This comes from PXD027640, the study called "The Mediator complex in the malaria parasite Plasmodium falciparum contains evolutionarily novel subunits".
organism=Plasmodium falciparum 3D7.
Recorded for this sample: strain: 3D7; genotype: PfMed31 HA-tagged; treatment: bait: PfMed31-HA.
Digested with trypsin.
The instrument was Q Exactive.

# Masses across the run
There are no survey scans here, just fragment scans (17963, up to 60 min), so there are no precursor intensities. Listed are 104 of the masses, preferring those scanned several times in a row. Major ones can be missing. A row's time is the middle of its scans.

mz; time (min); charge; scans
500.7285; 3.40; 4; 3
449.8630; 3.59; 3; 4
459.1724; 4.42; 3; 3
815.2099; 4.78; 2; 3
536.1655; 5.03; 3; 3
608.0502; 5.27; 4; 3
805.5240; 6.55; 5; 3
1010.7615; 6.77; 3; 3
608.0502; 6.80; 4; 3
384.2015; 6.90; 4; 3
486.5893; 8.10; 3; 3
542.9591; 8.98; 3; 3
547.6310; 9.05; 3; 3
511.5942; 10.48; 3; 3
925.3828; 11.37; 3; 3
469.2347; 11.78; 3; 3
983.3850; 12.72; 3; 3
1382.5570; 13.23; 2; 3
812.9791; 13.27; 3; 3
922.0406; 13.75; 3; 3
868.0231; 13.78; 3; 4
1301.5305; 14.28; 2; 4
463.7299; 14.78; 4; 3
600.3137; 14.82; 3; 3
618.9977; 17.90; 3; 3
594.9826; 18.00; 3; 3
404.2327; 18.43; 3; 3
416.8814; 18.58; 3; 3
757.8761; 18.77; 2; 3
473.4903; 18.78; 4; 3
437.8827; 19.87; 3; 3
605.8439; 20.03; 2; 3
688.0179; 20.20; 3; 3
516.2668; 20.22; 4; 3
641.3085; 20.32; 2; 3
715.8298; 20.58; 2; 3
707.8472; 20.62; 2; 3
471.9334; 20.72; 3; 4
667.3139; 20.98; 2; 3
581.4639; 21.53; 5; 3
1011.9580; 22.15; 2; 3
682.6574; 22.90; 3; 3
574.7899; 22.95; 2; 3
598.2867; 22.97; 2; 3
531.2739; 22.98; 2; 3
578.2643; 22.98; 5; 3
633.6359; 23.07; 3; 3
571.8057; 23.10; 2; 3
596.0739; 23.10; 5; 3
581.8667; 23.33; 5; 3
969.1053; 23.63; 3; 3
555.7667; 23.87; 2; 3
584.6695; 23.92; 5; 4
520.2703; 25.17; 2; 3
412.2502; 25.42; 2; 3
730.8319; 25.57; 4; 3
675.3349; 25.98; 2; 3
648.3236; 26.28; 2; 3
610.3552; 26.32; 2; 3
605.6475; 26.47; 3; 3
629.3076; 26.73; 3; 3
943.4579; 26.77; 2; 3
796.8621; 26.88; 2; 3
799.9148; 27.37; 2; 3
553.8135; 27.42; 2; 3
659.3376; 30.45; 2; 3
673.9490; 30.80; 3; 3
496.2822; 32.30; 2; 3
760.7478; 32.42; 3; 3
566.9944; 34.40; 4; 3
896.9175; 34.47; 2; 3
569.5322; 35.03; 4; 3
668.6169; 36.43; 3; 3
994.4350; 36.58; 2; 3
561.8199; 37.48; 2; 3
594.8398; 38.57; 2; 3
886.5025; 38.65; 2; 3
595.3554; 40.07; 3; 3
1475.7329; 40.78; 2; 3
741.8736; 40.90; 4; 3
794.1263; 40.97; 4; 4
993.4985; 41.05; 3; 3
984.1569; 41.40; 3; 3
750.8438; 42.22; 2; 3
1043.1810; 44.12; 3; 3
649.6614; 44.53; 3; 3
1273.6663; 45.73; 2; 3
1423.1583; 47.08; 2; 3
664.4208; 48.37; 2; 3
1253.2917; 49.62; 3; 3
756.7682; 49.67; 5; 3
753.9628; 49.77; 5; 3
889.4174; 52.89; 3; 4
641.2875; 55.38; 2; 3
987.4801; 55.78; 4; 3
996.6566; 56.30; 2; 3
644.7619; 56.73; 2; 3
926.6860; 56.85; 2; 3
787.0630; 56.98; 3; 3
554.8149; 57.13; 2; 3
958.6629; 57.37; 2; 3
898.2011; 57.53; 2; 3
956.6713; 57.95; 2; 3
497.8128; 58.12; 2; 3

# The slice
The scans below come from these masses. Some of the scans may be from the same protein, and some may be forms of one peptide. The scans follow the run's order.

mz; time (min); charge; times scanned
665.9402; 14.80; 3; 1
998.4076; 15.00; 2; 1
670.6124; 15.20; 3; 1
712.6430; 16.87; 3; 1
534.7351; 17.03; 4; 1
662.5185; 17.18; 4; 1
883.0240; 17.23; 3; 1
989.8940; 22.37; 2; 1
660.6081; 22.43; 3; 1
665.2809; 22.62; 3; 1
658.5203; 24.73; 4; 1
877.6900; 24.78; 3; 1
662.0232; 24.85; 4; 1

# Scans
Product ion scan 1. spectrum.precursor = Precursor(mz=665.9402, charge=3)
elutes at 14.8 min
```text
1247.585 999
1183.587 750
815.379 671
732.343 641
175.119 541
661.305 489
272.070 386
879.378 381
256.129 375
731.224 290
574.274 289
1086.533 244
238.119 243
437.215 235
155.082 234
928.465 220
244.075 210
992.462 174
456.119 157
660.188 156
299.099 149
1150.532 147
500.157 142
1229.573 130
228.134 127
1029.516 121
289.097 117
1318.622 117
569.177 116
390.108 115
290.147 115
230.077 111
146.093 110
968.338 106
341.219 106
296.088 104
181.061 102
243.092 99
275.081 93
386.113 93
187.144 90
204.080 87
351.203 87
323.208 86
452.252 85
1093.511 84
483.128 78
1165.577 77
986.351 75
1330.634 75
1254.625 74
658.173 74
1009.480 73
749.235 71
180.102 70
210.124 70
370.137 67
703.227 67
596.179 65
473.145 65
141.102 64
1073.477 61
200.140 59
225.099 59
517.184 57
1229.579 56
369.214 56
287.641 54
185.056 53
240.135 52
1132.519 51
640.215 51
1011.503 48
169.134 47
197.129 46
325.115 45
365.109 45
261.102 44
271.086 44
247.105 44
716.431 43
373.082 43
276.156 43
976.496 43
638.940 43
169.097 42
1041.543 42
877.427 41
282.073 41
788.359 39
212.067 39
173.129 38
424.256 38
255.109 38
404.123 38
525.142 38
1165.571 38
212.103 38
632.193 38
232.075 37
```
What it could be:
  QC(+57.02)DNC(+57.02)APGTLM(+15.99)ASHFDR 0.99
Assigned peaks: [(141.102, "internal AP-CO"), (155.082, "internal PG"), (169.097, "internal AP"), (175.119, "y1"), (204.080, "internal C(+57.02)A-CO"), (225.099, "internal SH"), (230.077, "internal DN"), (232.075, "internal C(+57.02)A"), (238.119, "internal PGT-H2O"), (256.129, "internal PGT"), (261.102, "a2"), (271.086, "b2-H2O"), (272.070, "b2-NH3"), (275.081, "internal NC(+57.02)"), (287.641, "y4(2+)"), (289.097, "b2"), (290.147, "y2"), (369.214, "internal PGTL"), (386.113, "b3-H2O"), (390.108, "internal C(+57.02)DN"), (404.123, "b3"), (437.215, "y3"), (500.157, "b4-H2O"), (574.274, "y4"), (660.188, "b5-H2O"), (661.305, "y5"), (731.224, "b6-H2O"), (732.343, "y6"), (749.235, "b6"), (815.379, "y7-CH4SO"), (879.378, "y7"), (928.465, "y8-CH4SO"), (986.351, "b9-H2O"), (992.462, "y8"), (1029.516, "y9-CH4SO"), (1086.533, "y10-CH4SO"), (1093.511, "y9"), (1132.519, "y10-H2O"), (1150.532, "y10"), (1183.587, "y11-CH4SO"), (1229.573, "y11-H2O"), (1247.585, "y11"), (1254.625, "y12-CH4SO"), (1318.622, "y12")]

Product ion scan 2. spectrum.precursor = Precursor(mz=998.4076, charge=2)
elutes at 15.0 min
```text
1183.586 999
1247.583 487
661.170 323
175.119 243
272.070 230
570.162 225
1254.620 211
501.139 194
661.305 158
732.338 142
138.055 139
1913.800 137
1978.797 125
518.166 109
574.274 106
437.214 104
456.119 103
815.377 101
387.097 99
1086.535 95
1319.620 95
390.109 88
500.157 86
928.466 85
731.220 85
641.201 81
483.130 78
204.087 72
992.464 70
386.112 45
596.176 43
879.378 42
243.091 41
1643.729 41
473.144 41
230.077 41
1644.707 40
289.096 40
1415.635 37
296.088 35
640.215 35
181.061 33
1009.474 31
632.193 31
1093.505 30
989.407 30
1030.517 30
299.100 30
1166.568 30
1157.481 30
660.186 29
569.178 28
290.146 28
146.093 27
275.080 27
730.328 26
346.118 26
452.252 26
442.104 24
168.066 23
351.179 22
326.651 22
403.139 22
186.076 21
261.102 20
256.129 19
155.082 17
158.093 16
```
Same neutral mass as scan 1, in a different charge state and at about the same time. The peaks in common include that scan's y3, y4, y5, y6, y7, y8, y9 and y11.
What it could be:
  QC(+57.02)DNC(+57.02)APGTLM(+15.99)ASHFDR 0.99
Assigned peaks: [(155.082, "internal PG"), (158.093, "y1-NH3"), (175.119, "y1"), (230.077, "internal DN"), (256.129, "internal PGT"), (261.102, "a2"), (272.070, "b2-NH3"), (275.080, "internal NC(+57.02)"), (289.096, "b2"), (290.146, "y2"), (346.118, "internal NC(+57.02)A"), (386.112, "b3-H2O"), (387.097, "b3-NH3"), (390.109, "internal C(+57.02)DN"), (437.214, "y3"), (500.157, "b4-H2O"), (501.139, "b4-NH3"), (518.166, "b4"), (574.274, "y4"), (660.186, "b5-H2O"), (661.170, "b5-NH3"), (661.305, "y5"), (731.220, "b6-H2O"), (732.338, "y6"), (815.377, "y7-CH4SO"), (879.378, "y7"), (928.466, "y8-CH4SO"), (989.407, "p-H2O(2+)"), (992.464, "y8"), (1086.535, "y10-CH4SO"), (1093.505, "y9"), (1183.586, "y11-CH4SO"), (1247.583, "y11"), (1254.620, "y12-CH4SO"), (1643.729, "y15-CH4SO")]

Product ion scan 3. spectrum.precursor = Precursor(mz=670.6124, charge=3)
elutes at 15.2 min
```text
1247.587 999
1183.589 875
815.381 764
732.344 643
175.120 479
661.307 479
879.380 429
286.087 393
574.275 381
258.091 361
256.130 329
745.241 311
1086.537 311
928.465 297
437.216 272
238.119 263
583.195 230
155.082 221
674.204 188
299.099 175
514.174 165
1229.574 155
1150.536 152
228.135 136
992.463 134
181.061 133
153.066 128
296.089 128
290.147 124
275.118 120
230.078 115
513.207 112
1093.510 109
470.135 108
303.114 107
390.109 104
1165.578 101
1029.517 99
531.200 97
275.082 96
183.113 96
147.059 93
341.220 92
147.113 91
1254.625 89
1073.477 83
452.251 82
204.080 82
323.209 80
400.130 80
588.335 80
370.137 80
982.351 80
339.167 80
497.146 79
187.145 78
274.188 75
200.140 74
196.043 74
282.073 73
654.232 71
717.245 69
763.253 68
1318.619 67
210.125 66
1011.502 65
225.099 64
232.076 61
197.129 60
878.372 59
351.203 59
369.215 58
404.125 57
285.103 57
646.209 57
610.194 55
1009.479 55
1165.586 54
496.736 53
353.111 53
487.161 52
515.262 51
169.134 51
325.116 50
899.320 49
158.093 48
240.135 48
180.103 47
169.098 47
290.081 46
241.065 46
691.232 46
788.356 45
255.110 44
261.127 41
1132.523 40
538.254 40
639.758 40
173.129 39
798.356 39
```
Against scan 2, this peptide measures about 14.01 Da heavier. The peaks in common include that scan's y3, y4, y5, y6, y7, y8, y9 and y11. Moved by the same mass: that scan's b2 to 303.114.
What it could be:
  QC(+71.04)DNC(+57.02)APGTLM(+15.99)ASHFDR 0.75
Assigned peaks: [(155.082, "internal PG"), (158.093, "y1-NH3"), (169.098, "internal AP"), (175.120, "y1"), (204.080, "internal C(+57.02)A-CO"), (225.099, "internal SH"), (230.078, "internal DN"), (232.076, "internal C(+57.02)A"), (238.119, "internal PGT-H2O"), (256.130, "internal PGT"), (261.127, "internal LM(+15.99)"), (275.082, "internal NC(+57.02)"), (275.118, "a2"), (285.103, "b2-H2O"), (286.087, "b2-NH3"), (290.081, "internal C(+71.04)D"), (290.147, "y2"), (303.114, "b2"), (369.215, "internal PGTL"), (390.109, "internal DNC(+57.02)"), (400.130, "b3-H2O"), (404.125, "internal C(+71.04)DN"), (437.216, "y3"), (496.736, "y8(2+)"), (514.174, "b4-H2O"), (538.254, "y9-H2O(2+)"), (574.275, "y4"), (661.307, "y5"), (674.204, "b5-H2O"), (732.344, "y6"), (745.241, "b6-H2O"), (763.253, "b6"), (815.381, "y7-CH4SO"), (879.380, "y7"), (899.320, "b8-H2O"), (928.465, "y8-CH4SO"), (992.463, "y8"), (1029.517, "y9-CH4SO"), (1086.537, "y10-CH4SO"), (1093.510, "y9"), (1132.523, "y10-H2O"), (1150.536, "y10"), (1183.589, "y11-CH4SO"), (1229.574, "y11-H2O"), (1247.587, "y11"), (1254.625, "y12-CH4SO"), (1318.619, "y12")]

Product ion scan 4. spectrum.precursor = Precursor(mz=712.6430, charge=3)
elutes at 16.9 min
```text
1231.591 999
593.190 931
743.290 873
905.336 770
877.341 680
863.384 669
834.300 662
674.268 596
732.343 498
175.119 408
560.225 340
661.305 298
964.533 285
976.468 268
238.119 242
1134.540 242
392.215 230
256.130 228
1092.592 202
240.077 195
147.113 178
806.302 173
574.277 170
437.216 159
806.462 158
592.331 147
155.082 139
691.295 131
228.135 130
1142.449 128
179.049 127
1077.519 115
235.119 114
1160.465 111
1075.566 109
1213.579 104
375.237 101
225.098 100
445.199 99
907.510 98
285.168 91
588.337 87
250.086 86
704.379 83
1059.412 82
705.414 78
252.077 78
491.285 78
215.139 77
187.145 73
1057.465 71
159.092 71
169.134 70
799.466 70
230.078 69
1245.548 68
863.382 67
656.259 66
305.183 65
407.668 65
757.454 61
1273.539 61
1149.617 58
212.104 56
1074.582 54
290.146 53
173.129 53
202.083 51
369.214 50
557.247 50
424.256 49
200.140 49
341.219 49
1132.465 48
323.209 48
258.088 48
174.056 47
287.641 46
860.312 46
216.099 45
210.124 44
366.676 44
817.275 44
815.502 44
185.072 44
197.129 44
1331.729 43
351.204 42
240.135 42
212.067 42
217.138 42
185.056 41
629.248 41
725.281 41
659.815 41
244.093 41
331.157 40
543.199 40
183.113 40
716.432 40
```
Compared with scan 2, this peptide measures about 140.11 Da heavier. Recurring here: that scan's y1, y2, y3, y4, y5 and y6.
What it could be:
  RQC(+57.02)DNC(+57.02)APGTLMASHFDR 0.99
Assigned peaks: [(155.082, "internal PG"), (175.119, "y1"), (187.145, "internal TL-CO"), (197.129, "internal TL-H2O"), (202.083, "internal DN-CO"), (215.139, "internal TL"), (225.098, "internal SH"), (230.078, "internal DN"), (238.119, "internal PGT-H2O"), (256.130, "internal PGT"), (285.168, "b2"), (287.641, "y4(2+)"), (290.146, "y2"), (331.157, "y5(2+)"), (366.676, "y6(2+)"), (369.214, "internal PGTL"), (437.216, "y3"), (445.199, "b3"), (543.199, "b4-NH3"), (557.247, "y4-NH3"), (560.225, "b4"), (574.277, "y4"), (656.259, "b5-H2O"), (661.305, "y5"), (674.268, "b5"), (732.343, "y6"), (806.302, "a6"), (817.275, "b6-NH3"), (834.300, "b6"), (863.382, "y7"), (877.341, "a7"), (905.336, "b7"), (976.468, "y8"), (1059.412, "b9"), (1077.519, "y9"), (1132.465, "a10"), (1134.540, "y10"), (1142.449, "b10-H2O"), (1160.465, "b10"), (1213.579, "y11-H2O"), (1231.591, "y11"), (1245.548, "a11"), (1273.539, "b11")]

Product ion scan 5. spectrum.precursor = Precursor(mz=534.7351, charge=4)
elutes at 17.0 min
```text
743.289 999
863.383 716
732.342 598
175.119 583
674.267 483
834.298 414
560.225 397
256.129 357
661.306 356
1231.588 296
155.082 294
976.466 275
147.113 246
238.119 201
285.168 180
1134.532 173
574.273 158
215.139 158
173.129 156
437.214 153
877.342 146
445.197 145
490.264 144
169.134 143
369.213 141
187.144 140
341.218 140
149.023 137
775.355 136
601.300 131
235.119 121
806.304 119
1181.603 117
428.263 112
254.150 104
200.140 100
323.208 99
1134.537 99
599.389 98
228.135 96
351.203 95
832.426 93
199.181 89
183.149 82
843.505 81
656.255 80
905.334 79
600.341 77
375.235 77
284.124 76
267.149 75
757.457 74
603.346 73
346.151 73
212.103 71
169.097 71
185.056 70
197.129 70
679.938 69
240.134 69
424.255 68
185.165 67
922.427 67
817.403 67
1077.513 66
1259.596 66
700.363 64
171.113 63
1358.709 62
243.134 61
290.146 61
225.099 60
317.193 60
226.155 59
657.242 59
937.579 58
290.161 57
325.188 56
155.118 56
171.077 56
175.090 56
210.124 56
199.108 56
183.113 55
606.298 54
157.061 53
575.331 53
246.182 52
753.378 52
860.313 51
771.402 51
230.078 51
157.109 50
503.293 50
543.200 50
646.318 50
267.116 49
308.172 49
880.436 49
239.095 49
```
Same neutral mass as scan 4, at another charge and at about the same time. Recurring here: scan 4's y4, y5, y6, y7, y8, y9, y10 and y11.
What it could be:
  RQC(+57.02)DNC(+57.02)APGTLMASHFDR 0.99
Assigned peaks: [(157.109, "y1-H2O"), (175.119, "y1"), (238.119, "internal PGT-H2O"), (256.129, "internal PGT"), (285.168, "b2"), (290.146, "y2"), (369.213, "internal PGTL"), (437.214, "y3"), (445.197, "b3"), (543.200, "b4-NH3"), (560.225, "b4"), (574.273, "y4"), (656.255, "b5-H2O"), (657.242, "b5-NH3"), (661.306, "y5"), (674.267, "b5"), (732.342, "y6"), (806.304, "a6"), (834.298, "b6"), (863.383, "y7"), (877.342, "a7"), (905.334, "b7"), (976.466, "y8"), (1077.513, "y9"), (1134.537, "y10"), (1231.588, "y11")]

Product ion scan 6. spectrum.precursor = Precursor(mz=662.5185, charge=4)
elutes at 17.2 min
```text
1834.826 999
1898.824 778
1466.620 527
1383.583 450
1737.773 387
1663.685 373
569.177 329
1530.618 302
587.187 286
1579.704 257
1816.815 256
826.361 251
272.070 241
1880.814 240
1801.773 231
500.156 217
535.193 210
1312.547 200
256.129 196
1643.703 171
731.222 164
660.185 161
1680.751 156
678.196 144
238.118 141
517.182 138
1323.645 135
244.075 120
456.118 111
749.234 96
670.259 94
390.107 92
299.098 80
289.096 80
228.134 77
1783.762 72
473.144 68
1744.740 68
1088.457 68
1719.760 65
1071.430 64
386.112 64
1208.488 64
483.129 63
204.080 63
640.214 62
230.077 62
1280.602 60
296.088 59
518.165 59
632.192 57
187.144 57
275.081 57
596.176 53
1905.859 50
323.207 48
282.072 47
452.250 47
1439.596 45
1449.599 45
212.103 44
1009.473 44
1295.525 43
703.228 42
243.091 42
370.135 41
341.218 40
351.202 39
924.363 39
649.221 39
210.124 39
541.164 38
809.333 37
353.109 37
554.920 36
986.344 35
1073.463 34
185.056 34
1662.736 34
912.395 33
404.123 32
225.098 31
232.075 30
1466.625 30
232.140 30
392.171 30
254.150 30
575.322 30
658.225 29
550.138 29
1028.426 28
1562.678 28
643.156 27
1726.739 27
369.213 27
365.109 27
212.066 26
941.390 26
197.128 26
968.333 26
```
Against scan 2, this peptide measures about 651.24 Da heavier. Shared peaks include that scan's b2 and b4. Moved by the same mass: scan 2's y1 to 826.361 (y6 here), y2 to 941.390 (y7 here), y3 to 1088.457 (y8 here), y5 to 1312.547 (y10 here), y6 to 1383.583 (y11 here).
What it could be:
  QC(+57.02)DNC(+57.02)APGTLM(+15.99)ASHFDRDYC(+57.02)GR 0.99
Assigned peaks: [(232.140, "y2"), (238.118, "internal PGT-H2O"), (256.129, "internal PGT"), (272.070, "b2-NH3"), (289.096, "b2"), (369.213, "internal PGTL"), (386.112, "b3-H2O"), (390.107, "internal C(+57.02)DN"), (392.171, "y3"), (404.123, "b3"), (500.156, "b4-H2O"), (518.165, "b4"), (550.138, "internal C(+57.02)DNC(+57.02)"), (660.185, "b5-H2O"), (670.259, "y5"), (678.196, "b5"), (731.222, "b6-H2O"), (749.234, "b6"), (809.333, "y6-NH3"), (826.361, "y6"), (924.363, "y7-NH3"), (941.390, "y7"), (986.344, "b9-H2O"), (1071.430, "y8-NH3"), (1088.457, "y8"), (1295.525, "y10-NH3"), (1312.547, "y10"), (1383.583, "y11"), (1466.620, "y12-CH4SO"), (1530.618, "y12"), (1579.704, "y13-CH4SO"), (1643.703, "y13"), (1680.751, "y14-CH4SO"), (1726.739, "y14-H2O"), (1737.773, "y15-CH4SO"), (1744.740, "y14"), (1783.762, "y15-H2O"), (1801.773, "y15"), (1834.826, "y16-CH4SO"), (1880.814, "y16-H2O"), (1898.824, "y16"), (1905.859, "y17-CH4SO")]

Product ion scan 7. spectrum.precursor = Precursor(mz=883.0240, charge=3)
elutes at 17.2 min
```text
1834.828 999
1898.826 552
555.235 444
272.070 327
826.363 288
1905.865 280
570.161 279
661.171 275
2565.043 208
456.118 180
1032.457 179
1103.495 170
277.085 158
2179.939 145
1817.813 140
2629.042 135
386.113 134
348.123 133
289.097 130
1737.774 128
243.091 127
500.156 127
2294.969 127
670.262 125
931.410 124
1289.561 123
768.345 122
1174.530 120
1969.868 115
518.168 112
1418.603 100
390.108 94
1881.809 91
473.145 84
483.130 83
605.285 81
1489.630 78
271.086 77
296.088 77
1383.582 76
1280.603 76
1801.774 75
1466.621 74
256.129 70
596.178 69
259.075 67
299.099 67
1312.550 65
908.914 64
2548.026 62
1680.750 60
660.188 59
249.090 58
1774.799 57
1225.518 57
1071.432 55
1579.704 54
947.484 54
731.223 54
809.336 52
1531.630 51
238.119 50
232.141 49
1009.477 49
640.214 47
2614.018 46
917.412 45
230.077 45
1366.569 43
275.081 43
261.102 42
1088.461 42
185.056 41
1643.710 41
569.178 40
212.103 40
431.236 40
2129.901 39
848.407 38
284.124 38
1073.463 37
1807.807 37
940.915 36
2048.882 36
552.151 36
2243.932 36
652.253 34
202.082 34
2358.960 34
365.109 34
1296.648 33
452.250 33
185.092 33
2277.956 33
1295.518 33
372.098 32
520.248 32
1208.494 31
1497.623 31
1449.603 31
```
Same neutral mass as scan 6, in a different charge state and at about the same time. Shared peaks include scan 6's y5, y6, y8, y10, y11, y13, y15 and y16.
What it could be:
  QC(+57.02)DNC(+57.02)APGTLM(+15.99)ASHFDRDYC(+57.02)GR 0.99
Assigned peaks: [(232.141, "y2"), (238.119, "internal PGT-H2O"), (256.129, "internal PGT"), (261.102, "a2"), (271.086, "b2-H2O"), (272.070, "b2-NH3"), (289.097, "b2"), (386.113, "b3-H2O"), (390.108, "internal C(+57.02)DN"), (500.156, "b4-H2O"), (518.168, "b4"), (555.235, "y4"), (652.253, "y5-H2O"), (660.188, "b5-H2O"), (661.171, "b5-NH3"), (670.262, "y5"), (731.223, "b6-H2O"), (809.336, "y6-NH3"), (826.363, "y6"), (940.915, "y16-H2O(2+)"), (1071.432, "y8-NH3"), (1088.461, "y8"), (1208.494, "y9-NH3"), (1225.518, "y9"), (1295.518, "y10-NH3"), (1312.550, "y10"), (1366.569, "y11-NH3"), (1383.582, "y11"), (1466.621, "y12-CH4SO"), (1579.704, "y13-CH4SO"), (1643.710, "y13"), (1680.750, "y14-CH4SO"), (1737.774, "y15-CH4SO"), (1801.774, "y15"), (1834.828, "y16-CH4SO"), (1881.809, "y16-NH3"), (1898.826, "y16"), (1905.865, "y17-CH4SO"), (1969.868, "y17"), (2129.901, "y18"), (2179.939, "y19-CH4SO"), (2243.932, "y19"), (2294.969, "y20-CH4SO"), (2358.960, "y20")]

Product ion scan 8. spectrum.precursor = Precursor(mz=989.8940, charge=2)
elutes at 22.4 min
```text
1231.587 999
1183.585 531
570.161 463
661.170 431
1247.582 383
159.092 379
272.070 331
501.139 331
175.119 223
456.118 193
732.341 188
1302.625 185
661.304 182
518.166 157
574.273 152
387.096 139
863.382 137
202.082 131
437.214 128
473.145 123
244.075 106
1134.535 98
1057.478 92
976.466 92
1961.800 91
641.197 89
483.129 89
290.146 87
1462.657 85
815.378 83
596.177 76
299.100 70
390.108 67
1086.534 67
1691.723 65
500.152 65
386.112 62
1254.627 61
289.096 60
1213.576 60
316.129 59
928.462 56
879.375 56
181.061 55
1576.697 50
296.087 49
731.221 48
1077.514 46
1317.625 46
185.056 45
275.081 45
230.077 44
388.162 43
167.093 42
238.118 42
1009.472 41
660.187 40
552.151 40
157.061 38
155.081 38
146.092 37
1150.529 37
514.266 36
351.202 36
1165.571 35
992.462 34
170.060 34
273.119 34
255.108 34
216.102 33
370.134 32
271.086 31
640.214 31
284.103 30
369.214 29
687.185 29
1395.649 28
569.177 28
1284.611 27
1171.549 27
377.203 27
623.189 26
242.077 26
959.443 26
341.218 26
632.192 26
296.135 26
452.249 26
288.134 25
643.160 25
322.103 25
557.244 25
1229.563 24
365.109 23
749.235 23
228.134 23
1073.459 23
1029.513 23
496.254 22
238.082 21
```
Relative to scan 1, the neutral mass is about 17.03 Da lighter. Recurring here: scan 1's y1, y2, y3, y4, y5, y6 and y11. Shifted by that mass: that scan's b2 to 272.070, b3 to 387.096.
What it could be:
  (-17.03)-QC(+57.02)DNC(+57.02)AP(+15.99)GTLMASHFDR 0.95
Assigned peaks: [(175.119, "y1"), (244.075, "a2"), (272.070, "b2"), (273.119, "y2-NH3"), (290.146, "y2"), (296.135, "internal ASH"), (387.096, "b3"), (390.108, "internal C(+57.02)DN"), (437.214, "y3"), (473.145, "a4"), (483.129, "b4-H2O"), (501.139, "b4"), (557.244, "y4-NH3"), (574.273, "y4"), (643.160, "b5-H2O"), (661.170, "b5"), (661.304, "y5"), (732.341, "y6"), (863.382, "y7"), (959.443, "y8-NH3"), (976.466, "y8"), (1077.514, "y9"), (1134.535, "y10"), (1229.563, "y11-H2O"), (1247.582, "y11")]

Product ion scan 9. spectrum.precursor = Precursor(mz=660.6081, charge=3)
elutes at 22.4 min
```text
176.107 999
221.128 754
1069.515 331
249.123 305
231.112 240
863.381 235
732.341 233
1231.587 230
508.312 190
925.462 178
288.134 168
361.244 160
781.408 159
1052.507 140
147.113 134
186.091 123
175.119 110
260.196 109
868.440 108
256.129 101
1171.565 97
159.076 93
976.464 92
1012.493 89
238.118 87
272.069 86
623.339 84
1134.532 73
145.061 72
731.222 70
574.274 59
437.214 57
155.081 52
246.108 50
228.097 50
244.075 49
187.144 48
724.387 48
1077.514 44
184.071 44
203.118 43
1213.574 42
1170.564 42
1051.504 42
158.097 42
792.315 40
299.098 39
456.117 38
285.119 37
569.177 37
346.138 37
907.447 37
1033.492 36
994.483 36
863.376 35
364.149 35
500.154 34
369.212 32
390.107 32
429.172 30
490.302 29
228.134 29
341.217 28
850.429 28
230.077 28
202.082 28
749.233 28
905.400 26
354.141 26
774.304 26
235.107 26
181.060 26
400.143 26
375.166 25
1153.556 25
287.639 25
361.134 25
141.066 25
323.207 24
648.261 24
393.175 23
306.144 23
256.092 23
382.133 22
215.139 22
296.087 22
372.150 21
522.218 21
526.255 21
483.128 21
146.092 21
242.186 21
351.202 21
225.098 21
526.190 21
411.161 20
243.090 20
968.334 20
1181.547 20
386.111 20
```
Against scan 1, this peptide measures about 16.00 Da lighter. Shared peaks include that scan's b6, y1, y3, y4, y4(2+) and y6. Moved by the same mass: scan 1's y7 to 863.381, y8 to 976.464, y9 to 1077.514, y10 to 1134.532, y11 to 1231.587.
What it could be:
  QC(+57.02)DNC(+57.02)APGTLMASHFDR 0.99
Assigned peaks: [(175.119, "y1"), (272.069, "b2-NH3"), (287.639, "y4(2+)"), (386.111, "b3-H2O"), (437.214, "y3"), (500.154, "b4-H2O"), (574.274, "y4"), (731.222, "b6-H2O"), (732.341, "y6"), (749.233, "b6"), (863.381, "y7"), (976.464, "y8"), (1077.514, "y9"), (1134.532, "y10"), (1213.574, "y11-H2O"), (1231.587, "y11")]

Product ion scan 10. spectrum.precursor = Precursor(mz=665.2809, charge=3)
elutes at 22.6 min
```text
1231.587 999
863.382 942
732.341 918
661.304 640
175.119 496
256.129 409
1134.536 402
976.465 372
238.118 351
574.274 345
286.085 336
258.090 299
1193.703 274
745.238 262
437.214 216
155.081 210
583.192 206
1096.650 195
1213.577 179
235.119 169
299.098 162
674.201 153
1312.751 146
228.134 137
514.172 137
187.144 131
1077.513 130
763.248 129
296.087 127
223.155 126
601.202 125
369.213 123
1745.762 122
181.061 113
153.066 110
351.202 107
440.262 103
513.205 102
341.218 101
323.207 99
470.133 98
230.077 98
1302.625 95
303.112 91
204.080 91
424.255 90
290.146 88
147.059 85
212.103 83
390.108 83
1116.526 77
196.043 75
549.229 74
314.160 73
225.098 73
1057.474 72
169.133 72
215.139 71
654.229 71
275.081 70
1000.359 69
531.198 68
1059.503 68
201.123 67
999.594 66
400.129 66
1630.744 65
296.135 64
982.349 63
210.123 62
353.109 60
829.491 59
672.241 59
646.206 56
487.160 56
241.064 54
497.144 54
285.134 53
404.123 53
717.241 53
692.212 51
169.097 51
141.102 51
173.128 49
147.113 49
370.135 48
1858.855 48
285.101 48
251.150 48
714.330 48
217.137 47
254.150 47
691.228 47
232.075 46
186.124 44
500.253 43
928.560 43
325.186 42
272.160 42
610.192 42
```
Against scan 9, this peptide measures about 14.02 Da heavier. Recurring here: that scan's y3, y4, y6, y7, y8, y9, y10 and y11. Shifted by that mass: scan 9's b6 to 763.248.
What it could be:
  QC(+71.04)DNC(+57.02)APGTLMASHFDR 0.75
Assigned peaks: [(141.102, "internal AP-CO"), (155.081, "internal PG"), (169.097, "internal AP"), (175.119, "y1"), (187.144, "internal TL-CO"), (204.080, "internal C(+57.02)A-CO"), (215.139, "internal TL"), (225.098, "internal SH"), (230.077, "internal DN"), (232.075, "internal C(+57.02)A"), (238.118, "internal PGT-H2O"), (254.150, "internal GTL-H2O"), (256.129, "internal PGT"), (272.160, "internal GTL"), (275.081, "internal NC(+57.02)"), (285.101, "b2-H2O"), (285.134, "internal HF"), (286.085, "b2-NH3"), (290.146, "y2"), (296.135, "internal ASH"), (303.112, "b2"), (369.213, "internal PGTL"), (390.108, "internal DNC(+57.02)"), (400.129, "b3-H2O"), (404.123, "internal C(+71.04)DN"), (437.214, "y3"), (500.253, "internal PGTLM"), (514.172, "b4-H2O"), (574.274, "y4"), (661.304, "y5"), (674.201, "b5-H2O"), (692.212, "b5"), (714.330, "y6-H2O"), (732.341, "y6"), (745.238, "b6-H2O"), (763.248, "b6"), (863.382, "y7"), (976.465, "y8"), (1000.359, "b9-H2O"), (1059.503, "y9-H2O"), (1077.513, "y9"), (1116.526, "y10-H2O"), (1134.536, "y10"), (1213.577, "y11-H2O"), (1231.587, "y11"), (1302.625, "y12")]

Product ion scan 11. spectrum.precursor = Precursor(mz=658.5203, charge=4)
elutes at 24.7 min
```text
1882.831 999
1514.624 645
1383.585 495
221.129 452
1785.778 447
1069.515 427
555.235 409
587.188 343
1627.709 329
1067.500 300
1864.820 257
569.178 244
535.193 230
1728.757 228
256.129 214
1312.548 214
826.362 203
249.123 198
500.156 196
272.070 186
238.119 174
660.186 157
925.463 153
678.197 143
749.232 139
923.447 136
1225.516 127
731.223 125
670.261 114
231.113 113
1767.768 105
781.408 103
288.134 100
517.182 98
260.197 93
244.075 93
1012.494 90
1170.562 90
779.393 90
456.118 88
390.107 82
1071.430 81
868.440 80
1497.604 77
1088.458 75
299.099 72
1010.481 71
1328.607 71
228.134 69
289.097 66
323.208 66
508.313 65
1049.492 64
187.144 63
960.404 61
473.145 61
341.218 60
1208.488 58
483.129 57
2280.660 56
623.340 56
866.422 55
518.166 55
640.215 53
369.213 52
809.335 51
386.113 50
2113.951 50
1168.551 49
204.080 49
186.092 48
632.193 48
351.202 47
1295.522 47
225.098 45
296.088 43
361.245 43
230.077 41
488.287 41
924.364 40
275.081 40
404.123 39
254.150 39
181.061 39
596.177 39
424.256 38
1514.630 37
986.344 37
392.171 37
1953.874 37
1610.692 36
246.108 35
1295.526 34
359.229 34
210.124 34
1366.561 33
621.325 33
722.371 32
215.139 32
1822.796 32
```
Relative to scan 6, this peptide measures about 15.99 Da lighter. Recurring here: scan 6's b5, b6, y3, y5, y6, y8, y10 and y11. Moved by the same mass: that scan's y12 to 1514.624, y13 to 1627.709, y14 to 1728.757, y15 to 1785.778, y16 to 1882.831.
What it could be:
  QC(+57.02)DNC(+57.02)APGTLMASHFDRDYC(+57.02)GR 0.99
Assigned peaks: [(187.144, "internal TL-CO"), (215.139, "internal TL"), (225.098, "internal SH"), (230.077, "internal DN"), (238.119, "internal PGT-H2O"), (256.129, "internal PGT"), (272.070, "b2-NH3"), (275.081, "internal NC(+57.02)"), (289.097, "b2"), (369.213, "internal PGTL"), (386.113, "b3-H2O"), (390.107, "internal C(+57.02)DN"), (392.171, "y3"), (404.123, "b3"), (500.156, "b4-H2O"), (518.166, "b4"), (555.235, "y4"), (660.186, "b5-H2O"), (670.261, "y5"), (678.197, "b5"), (731.223, "b6-H2O"), (749.232, "b6"), (809.335, "y6-NH3"), (826.362, "y6"), (924.364, "y7-NH3"), (986.344, "b9-H2O"), (1071.430, "y8-NH3"), (1088.458, "y8"), (1208.488, "y9-NH3"), (1225.516, "y9"), (1295.522, "y10-NH3"), (1312.548, "y10"), (1366.561, "y11-NH3"), (1383.585, "y11"), (1497.604, "y12-NH3"), (1514.624, "y12"), (1610.692, "y13-NH3"), (1627.709, "y13"), (1728.757, "y14"), (1767.768, "y15-H2O"), (1785.778, "y15"), (1864.820, "y16-H2O"), (1882.831, "y16"), (1953.874, "y17")]

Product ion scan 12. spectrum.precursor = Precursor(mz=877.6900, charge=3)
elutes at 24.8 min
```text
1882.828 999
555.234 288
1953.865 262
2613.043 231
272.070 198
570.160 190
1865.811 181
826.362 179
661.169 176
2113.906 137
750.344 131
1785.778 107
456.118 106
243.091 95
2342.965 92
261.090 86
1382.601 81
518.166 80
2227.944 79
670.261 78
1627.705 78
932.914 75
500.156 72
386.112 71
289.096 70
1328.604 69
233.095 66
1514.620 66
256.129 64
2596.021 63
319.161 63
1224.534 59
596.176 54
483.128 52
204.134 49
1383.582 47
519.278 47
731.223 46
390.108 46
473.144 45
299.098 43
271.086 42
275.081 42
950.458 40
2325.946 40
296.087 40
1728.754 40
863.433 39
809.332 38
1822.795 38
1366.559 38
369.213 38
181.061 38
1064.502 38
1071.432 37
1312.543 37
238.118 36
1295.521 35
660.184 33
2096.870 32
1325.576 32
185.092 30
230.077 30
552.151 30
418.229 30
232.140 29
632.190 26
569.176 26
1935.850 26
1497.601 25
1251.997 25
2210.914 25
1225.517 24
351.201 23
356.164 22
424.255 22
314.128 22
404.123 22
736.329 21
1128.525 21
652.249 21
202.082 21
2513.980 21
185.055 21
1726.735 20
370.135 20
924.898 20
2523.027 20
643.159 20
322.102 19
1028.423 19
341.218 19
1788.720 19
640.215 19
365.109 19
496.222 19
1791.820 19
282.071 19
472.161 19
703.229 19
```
Same neutral mass as scan 11, at another charge and at about the same time. Recurring here: that scan's y10, y11, y12, y13, y14, y15, y16 and y17.
What it could be:
  QC(+57.02)DNC(+57.02)APGTLMASHFDRDYC(+57.02)GR 0.99
Assigned peaks: [(202.082, "internal DN-CO"), (230.077, "internal DN"), (232.140, "y2"), (238.118, "internal PGT-H2O"), (256.129, "internal PGT"), (271.086, "b2-H2O"), (272.070, "b2-NH3"), (275.081, "internal NC(+57.02)"), (289.096, "b2"), (369.213, "internal PGTL"), (386.112, "b3-H2O"), (390.108, "internal C(+57.02)DN"), (404.123, "b3"), (500.156, "b4-H2O"), (518.166, "b4"), (555.234, "y4"), (652.249, "y5-H2O"), (660.184, "b5-H2O"), (661.169, "b5-NH3"), (670.261, "y5"), (731.223, "b6-H2O"), (809.332, "y6-NH3"), (826.362, "y6"), (932.914, "y16-H2O(2+)"), (1071.432, "y8-NH3"), (1225.517, "y9"), (1251.997, "y21(2+)"), (1295.521, "y10-NH3"), (1312.543, "y10"), (1366.559, "y11-NH3"), (1383.582, "y11"), (1497.601, "y12-NH3"), (1514.620, "y12"), (1627.705, "y13"), (1728.754, "y14"), (1785.778, "y15"), (1865.811, "y16-NH3"), (1882.828, "y16"), (1935.850, "y17-H2O"), (1953.865, "y17"), (2096.870, "y18-NH3"), (2113.906, "y18"), (2210.914, "y19-NH3"), (2227.944, "y19"), (2325.946, "y20-NH3"), (2342.965, "y20")]

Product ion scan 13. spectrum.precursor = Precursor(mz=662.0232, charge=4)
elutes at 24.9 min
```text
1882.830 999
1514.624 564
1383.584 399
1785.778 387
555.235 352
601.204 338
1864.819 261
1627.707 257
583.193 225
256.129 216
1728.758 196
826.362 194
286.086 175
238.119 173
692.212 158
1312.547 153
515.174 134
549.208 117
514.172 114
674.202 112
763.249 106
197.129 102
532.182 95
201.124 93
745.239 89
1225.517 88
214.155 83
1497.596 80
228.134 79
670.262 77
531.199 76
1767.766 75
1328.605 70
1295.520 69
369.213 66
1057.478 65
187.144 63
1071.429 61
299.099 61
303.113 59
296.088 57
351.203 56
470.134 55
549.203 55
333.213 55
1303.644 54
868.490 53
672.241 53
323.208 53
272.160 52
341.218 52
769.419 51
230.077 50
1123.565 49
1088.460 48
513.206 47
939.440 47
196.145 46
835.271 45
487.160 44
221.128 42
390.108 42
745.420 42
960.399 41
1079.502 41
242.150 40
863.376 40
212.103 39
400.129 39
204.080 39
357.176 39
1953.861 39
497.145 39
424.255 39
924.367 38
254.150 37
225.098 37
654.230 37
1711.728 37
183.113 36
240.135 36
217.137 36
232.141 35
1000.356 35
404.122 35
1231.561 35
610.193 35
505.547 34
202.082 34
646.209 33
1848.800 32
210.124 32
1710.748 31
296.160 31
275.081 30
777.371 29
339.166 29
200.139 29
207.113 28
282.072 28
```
Against scan 11, the neutral mass is about 14.01 Da heavier. The peaks in common include scan 11's y10, y11, y12, y13, y14, y15, y16 and y17. Moved by the same mass: scan 11's b2 to 303.113, b4 to 532.182, b5 to 692.212, b6 to 763.249.
What it could be:
  QC(+71.04)DNC(+57.02)APGTLMASHFDRDYC(+57.02)GR 0.75
Assigned peaks: [(202.082, "internal DN-CO"), (225.098, "internal SH"), (230.077, "internal DN"), (232.141, "y2"), (238.119, "internal PGT-H2O"), (254.150, "internal GTL-H2O"), (256.129, "internal PGT"), (272.160, "internal GTL"), (275.081, "internal NC(+57.02)"), (286.086, "b2-NH3"), (303.113, "b2"), (369.213, "internal PGTL"), (390.108, "internal DNC(+57.02)"), (400.129, "b3-H2O"), (404.122, "internal C(+71.04)DN"), (505.547, "y12(3+)"), (514.172, "b4-H2O"), (532.182, "b4"), (555.235, "y4"), (670.262, "y5"), (674.202, "b5-H2O"), (692.212, "b5"), (745.239, "b6-H2O"), (763.249, "b6"), (826.362, "y6"), (924.367, "y7-NH3"), (1000.356, "b9-H2O"), (1071.429, "y8-NH3"), (1088.460, "y8"), (1225.517, "y9"), (1295.520, "y10-NH3"), (1312.547, "y10"), (1383.584, "y11"), (1497.596, "y12-NH3"), (1514.624, "y12"), (1627.707, "y13"), (1710.748, "y14-H2O"), (1711.728, "y14-NH3"), (1728.758, "y14"), (1767.766, "y15-H2O"), (1785.778, "y15"), (1864.819, "y16-H2O"), (1882.830, "y16"), (1953.861, "y17")]

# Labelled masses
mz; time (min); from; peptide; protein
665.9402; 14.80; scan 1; QC(+57.02)DNC(+57.02)APGTLM(+15.99)ASHFDR; Ribosomal protein S27a, putative (Q8IM64)
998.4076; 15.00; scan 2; QC(+57.02)DNC(+57.02)APGTLM(+15.99)ASHFDR; Ribosomal protein S27a, putative (Q8IM64)
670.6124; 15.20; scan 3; QC(+71.04)DNC(+57.02)APGTLM(+15.99)ASHFDR (uncertain); Ribosomal protein S27a, putative (Q8IM64), if the peptide is right
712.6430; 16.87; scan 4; RQC(+57.02)DNC(+57.02)APGTLMASHFDR; Ribosomal protein S27a, putative (Q8IM64)
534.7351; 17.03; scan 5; RQC(+57.02)DNC(+57.02)APGTLMASHFDR; Ribosomal protein S27a, putative (Q8IM64)
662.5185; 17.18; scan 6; QC(+57.02)DNC(+57.02)APGTLM(+15.99)ASHFDRDYC(+57.02)GR; Ribosomal protein S27a, putative (Q8IM64)
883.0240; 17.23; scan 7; QC(+57.02)DNC(+57.02)APGTLM(+15.99)ASHFDRDYC(+57.02)GR; Ribosomal protein S27a, putative (Q8IM64)
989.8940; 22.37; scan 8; (-17.03)-QC(+57.02)DNC(+57.02)AP(+15.99)GTLMASHFDR; Ribosomal protein S27a, putative (Q8IM64)
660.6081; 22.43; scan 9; QC(+57.02)DNC(+57.02)APGTLMASHFDR; Ribosomal protein S27a, putative (Q8IM64)
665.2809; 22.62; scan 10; QC(+71.04)DNC(+57.02)APGTLMASHFDR (uncertain); Ribosomal protein S27a, putative (Q8IM64), if the peptide is right
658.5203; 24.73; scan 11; QC(+57.02)DNC(+57.02)APGTLMASHFDRDYC(+57.02)GR; Ribosomal protein S27a, putative (Q8IM64)
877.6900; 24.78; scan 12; QC(+57.02)DNC(+57.02)APGTLMASHFDRDYC(+57.02)GR; Ribosomal protein S27a, putative (Q8IM64)
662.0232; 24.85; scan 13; QC(+71.04)DNC(+57.02)APGTLMASHFDRDYC(+57.02)GR (uncertain); Ribosomal protein S27a, putative (Q8IM64), if the peptide is right

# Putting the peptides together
- Scans 1, 2, 4, 5, 6, 7, 8, 9, 11 and 12: 3 peptides of Ribosomal protein S27a, putative (PF3D7_1402500, Q8IM64). These scans cover residues 119-141 of its 149 residues. Scans 3, 10 and 13 may belong here too.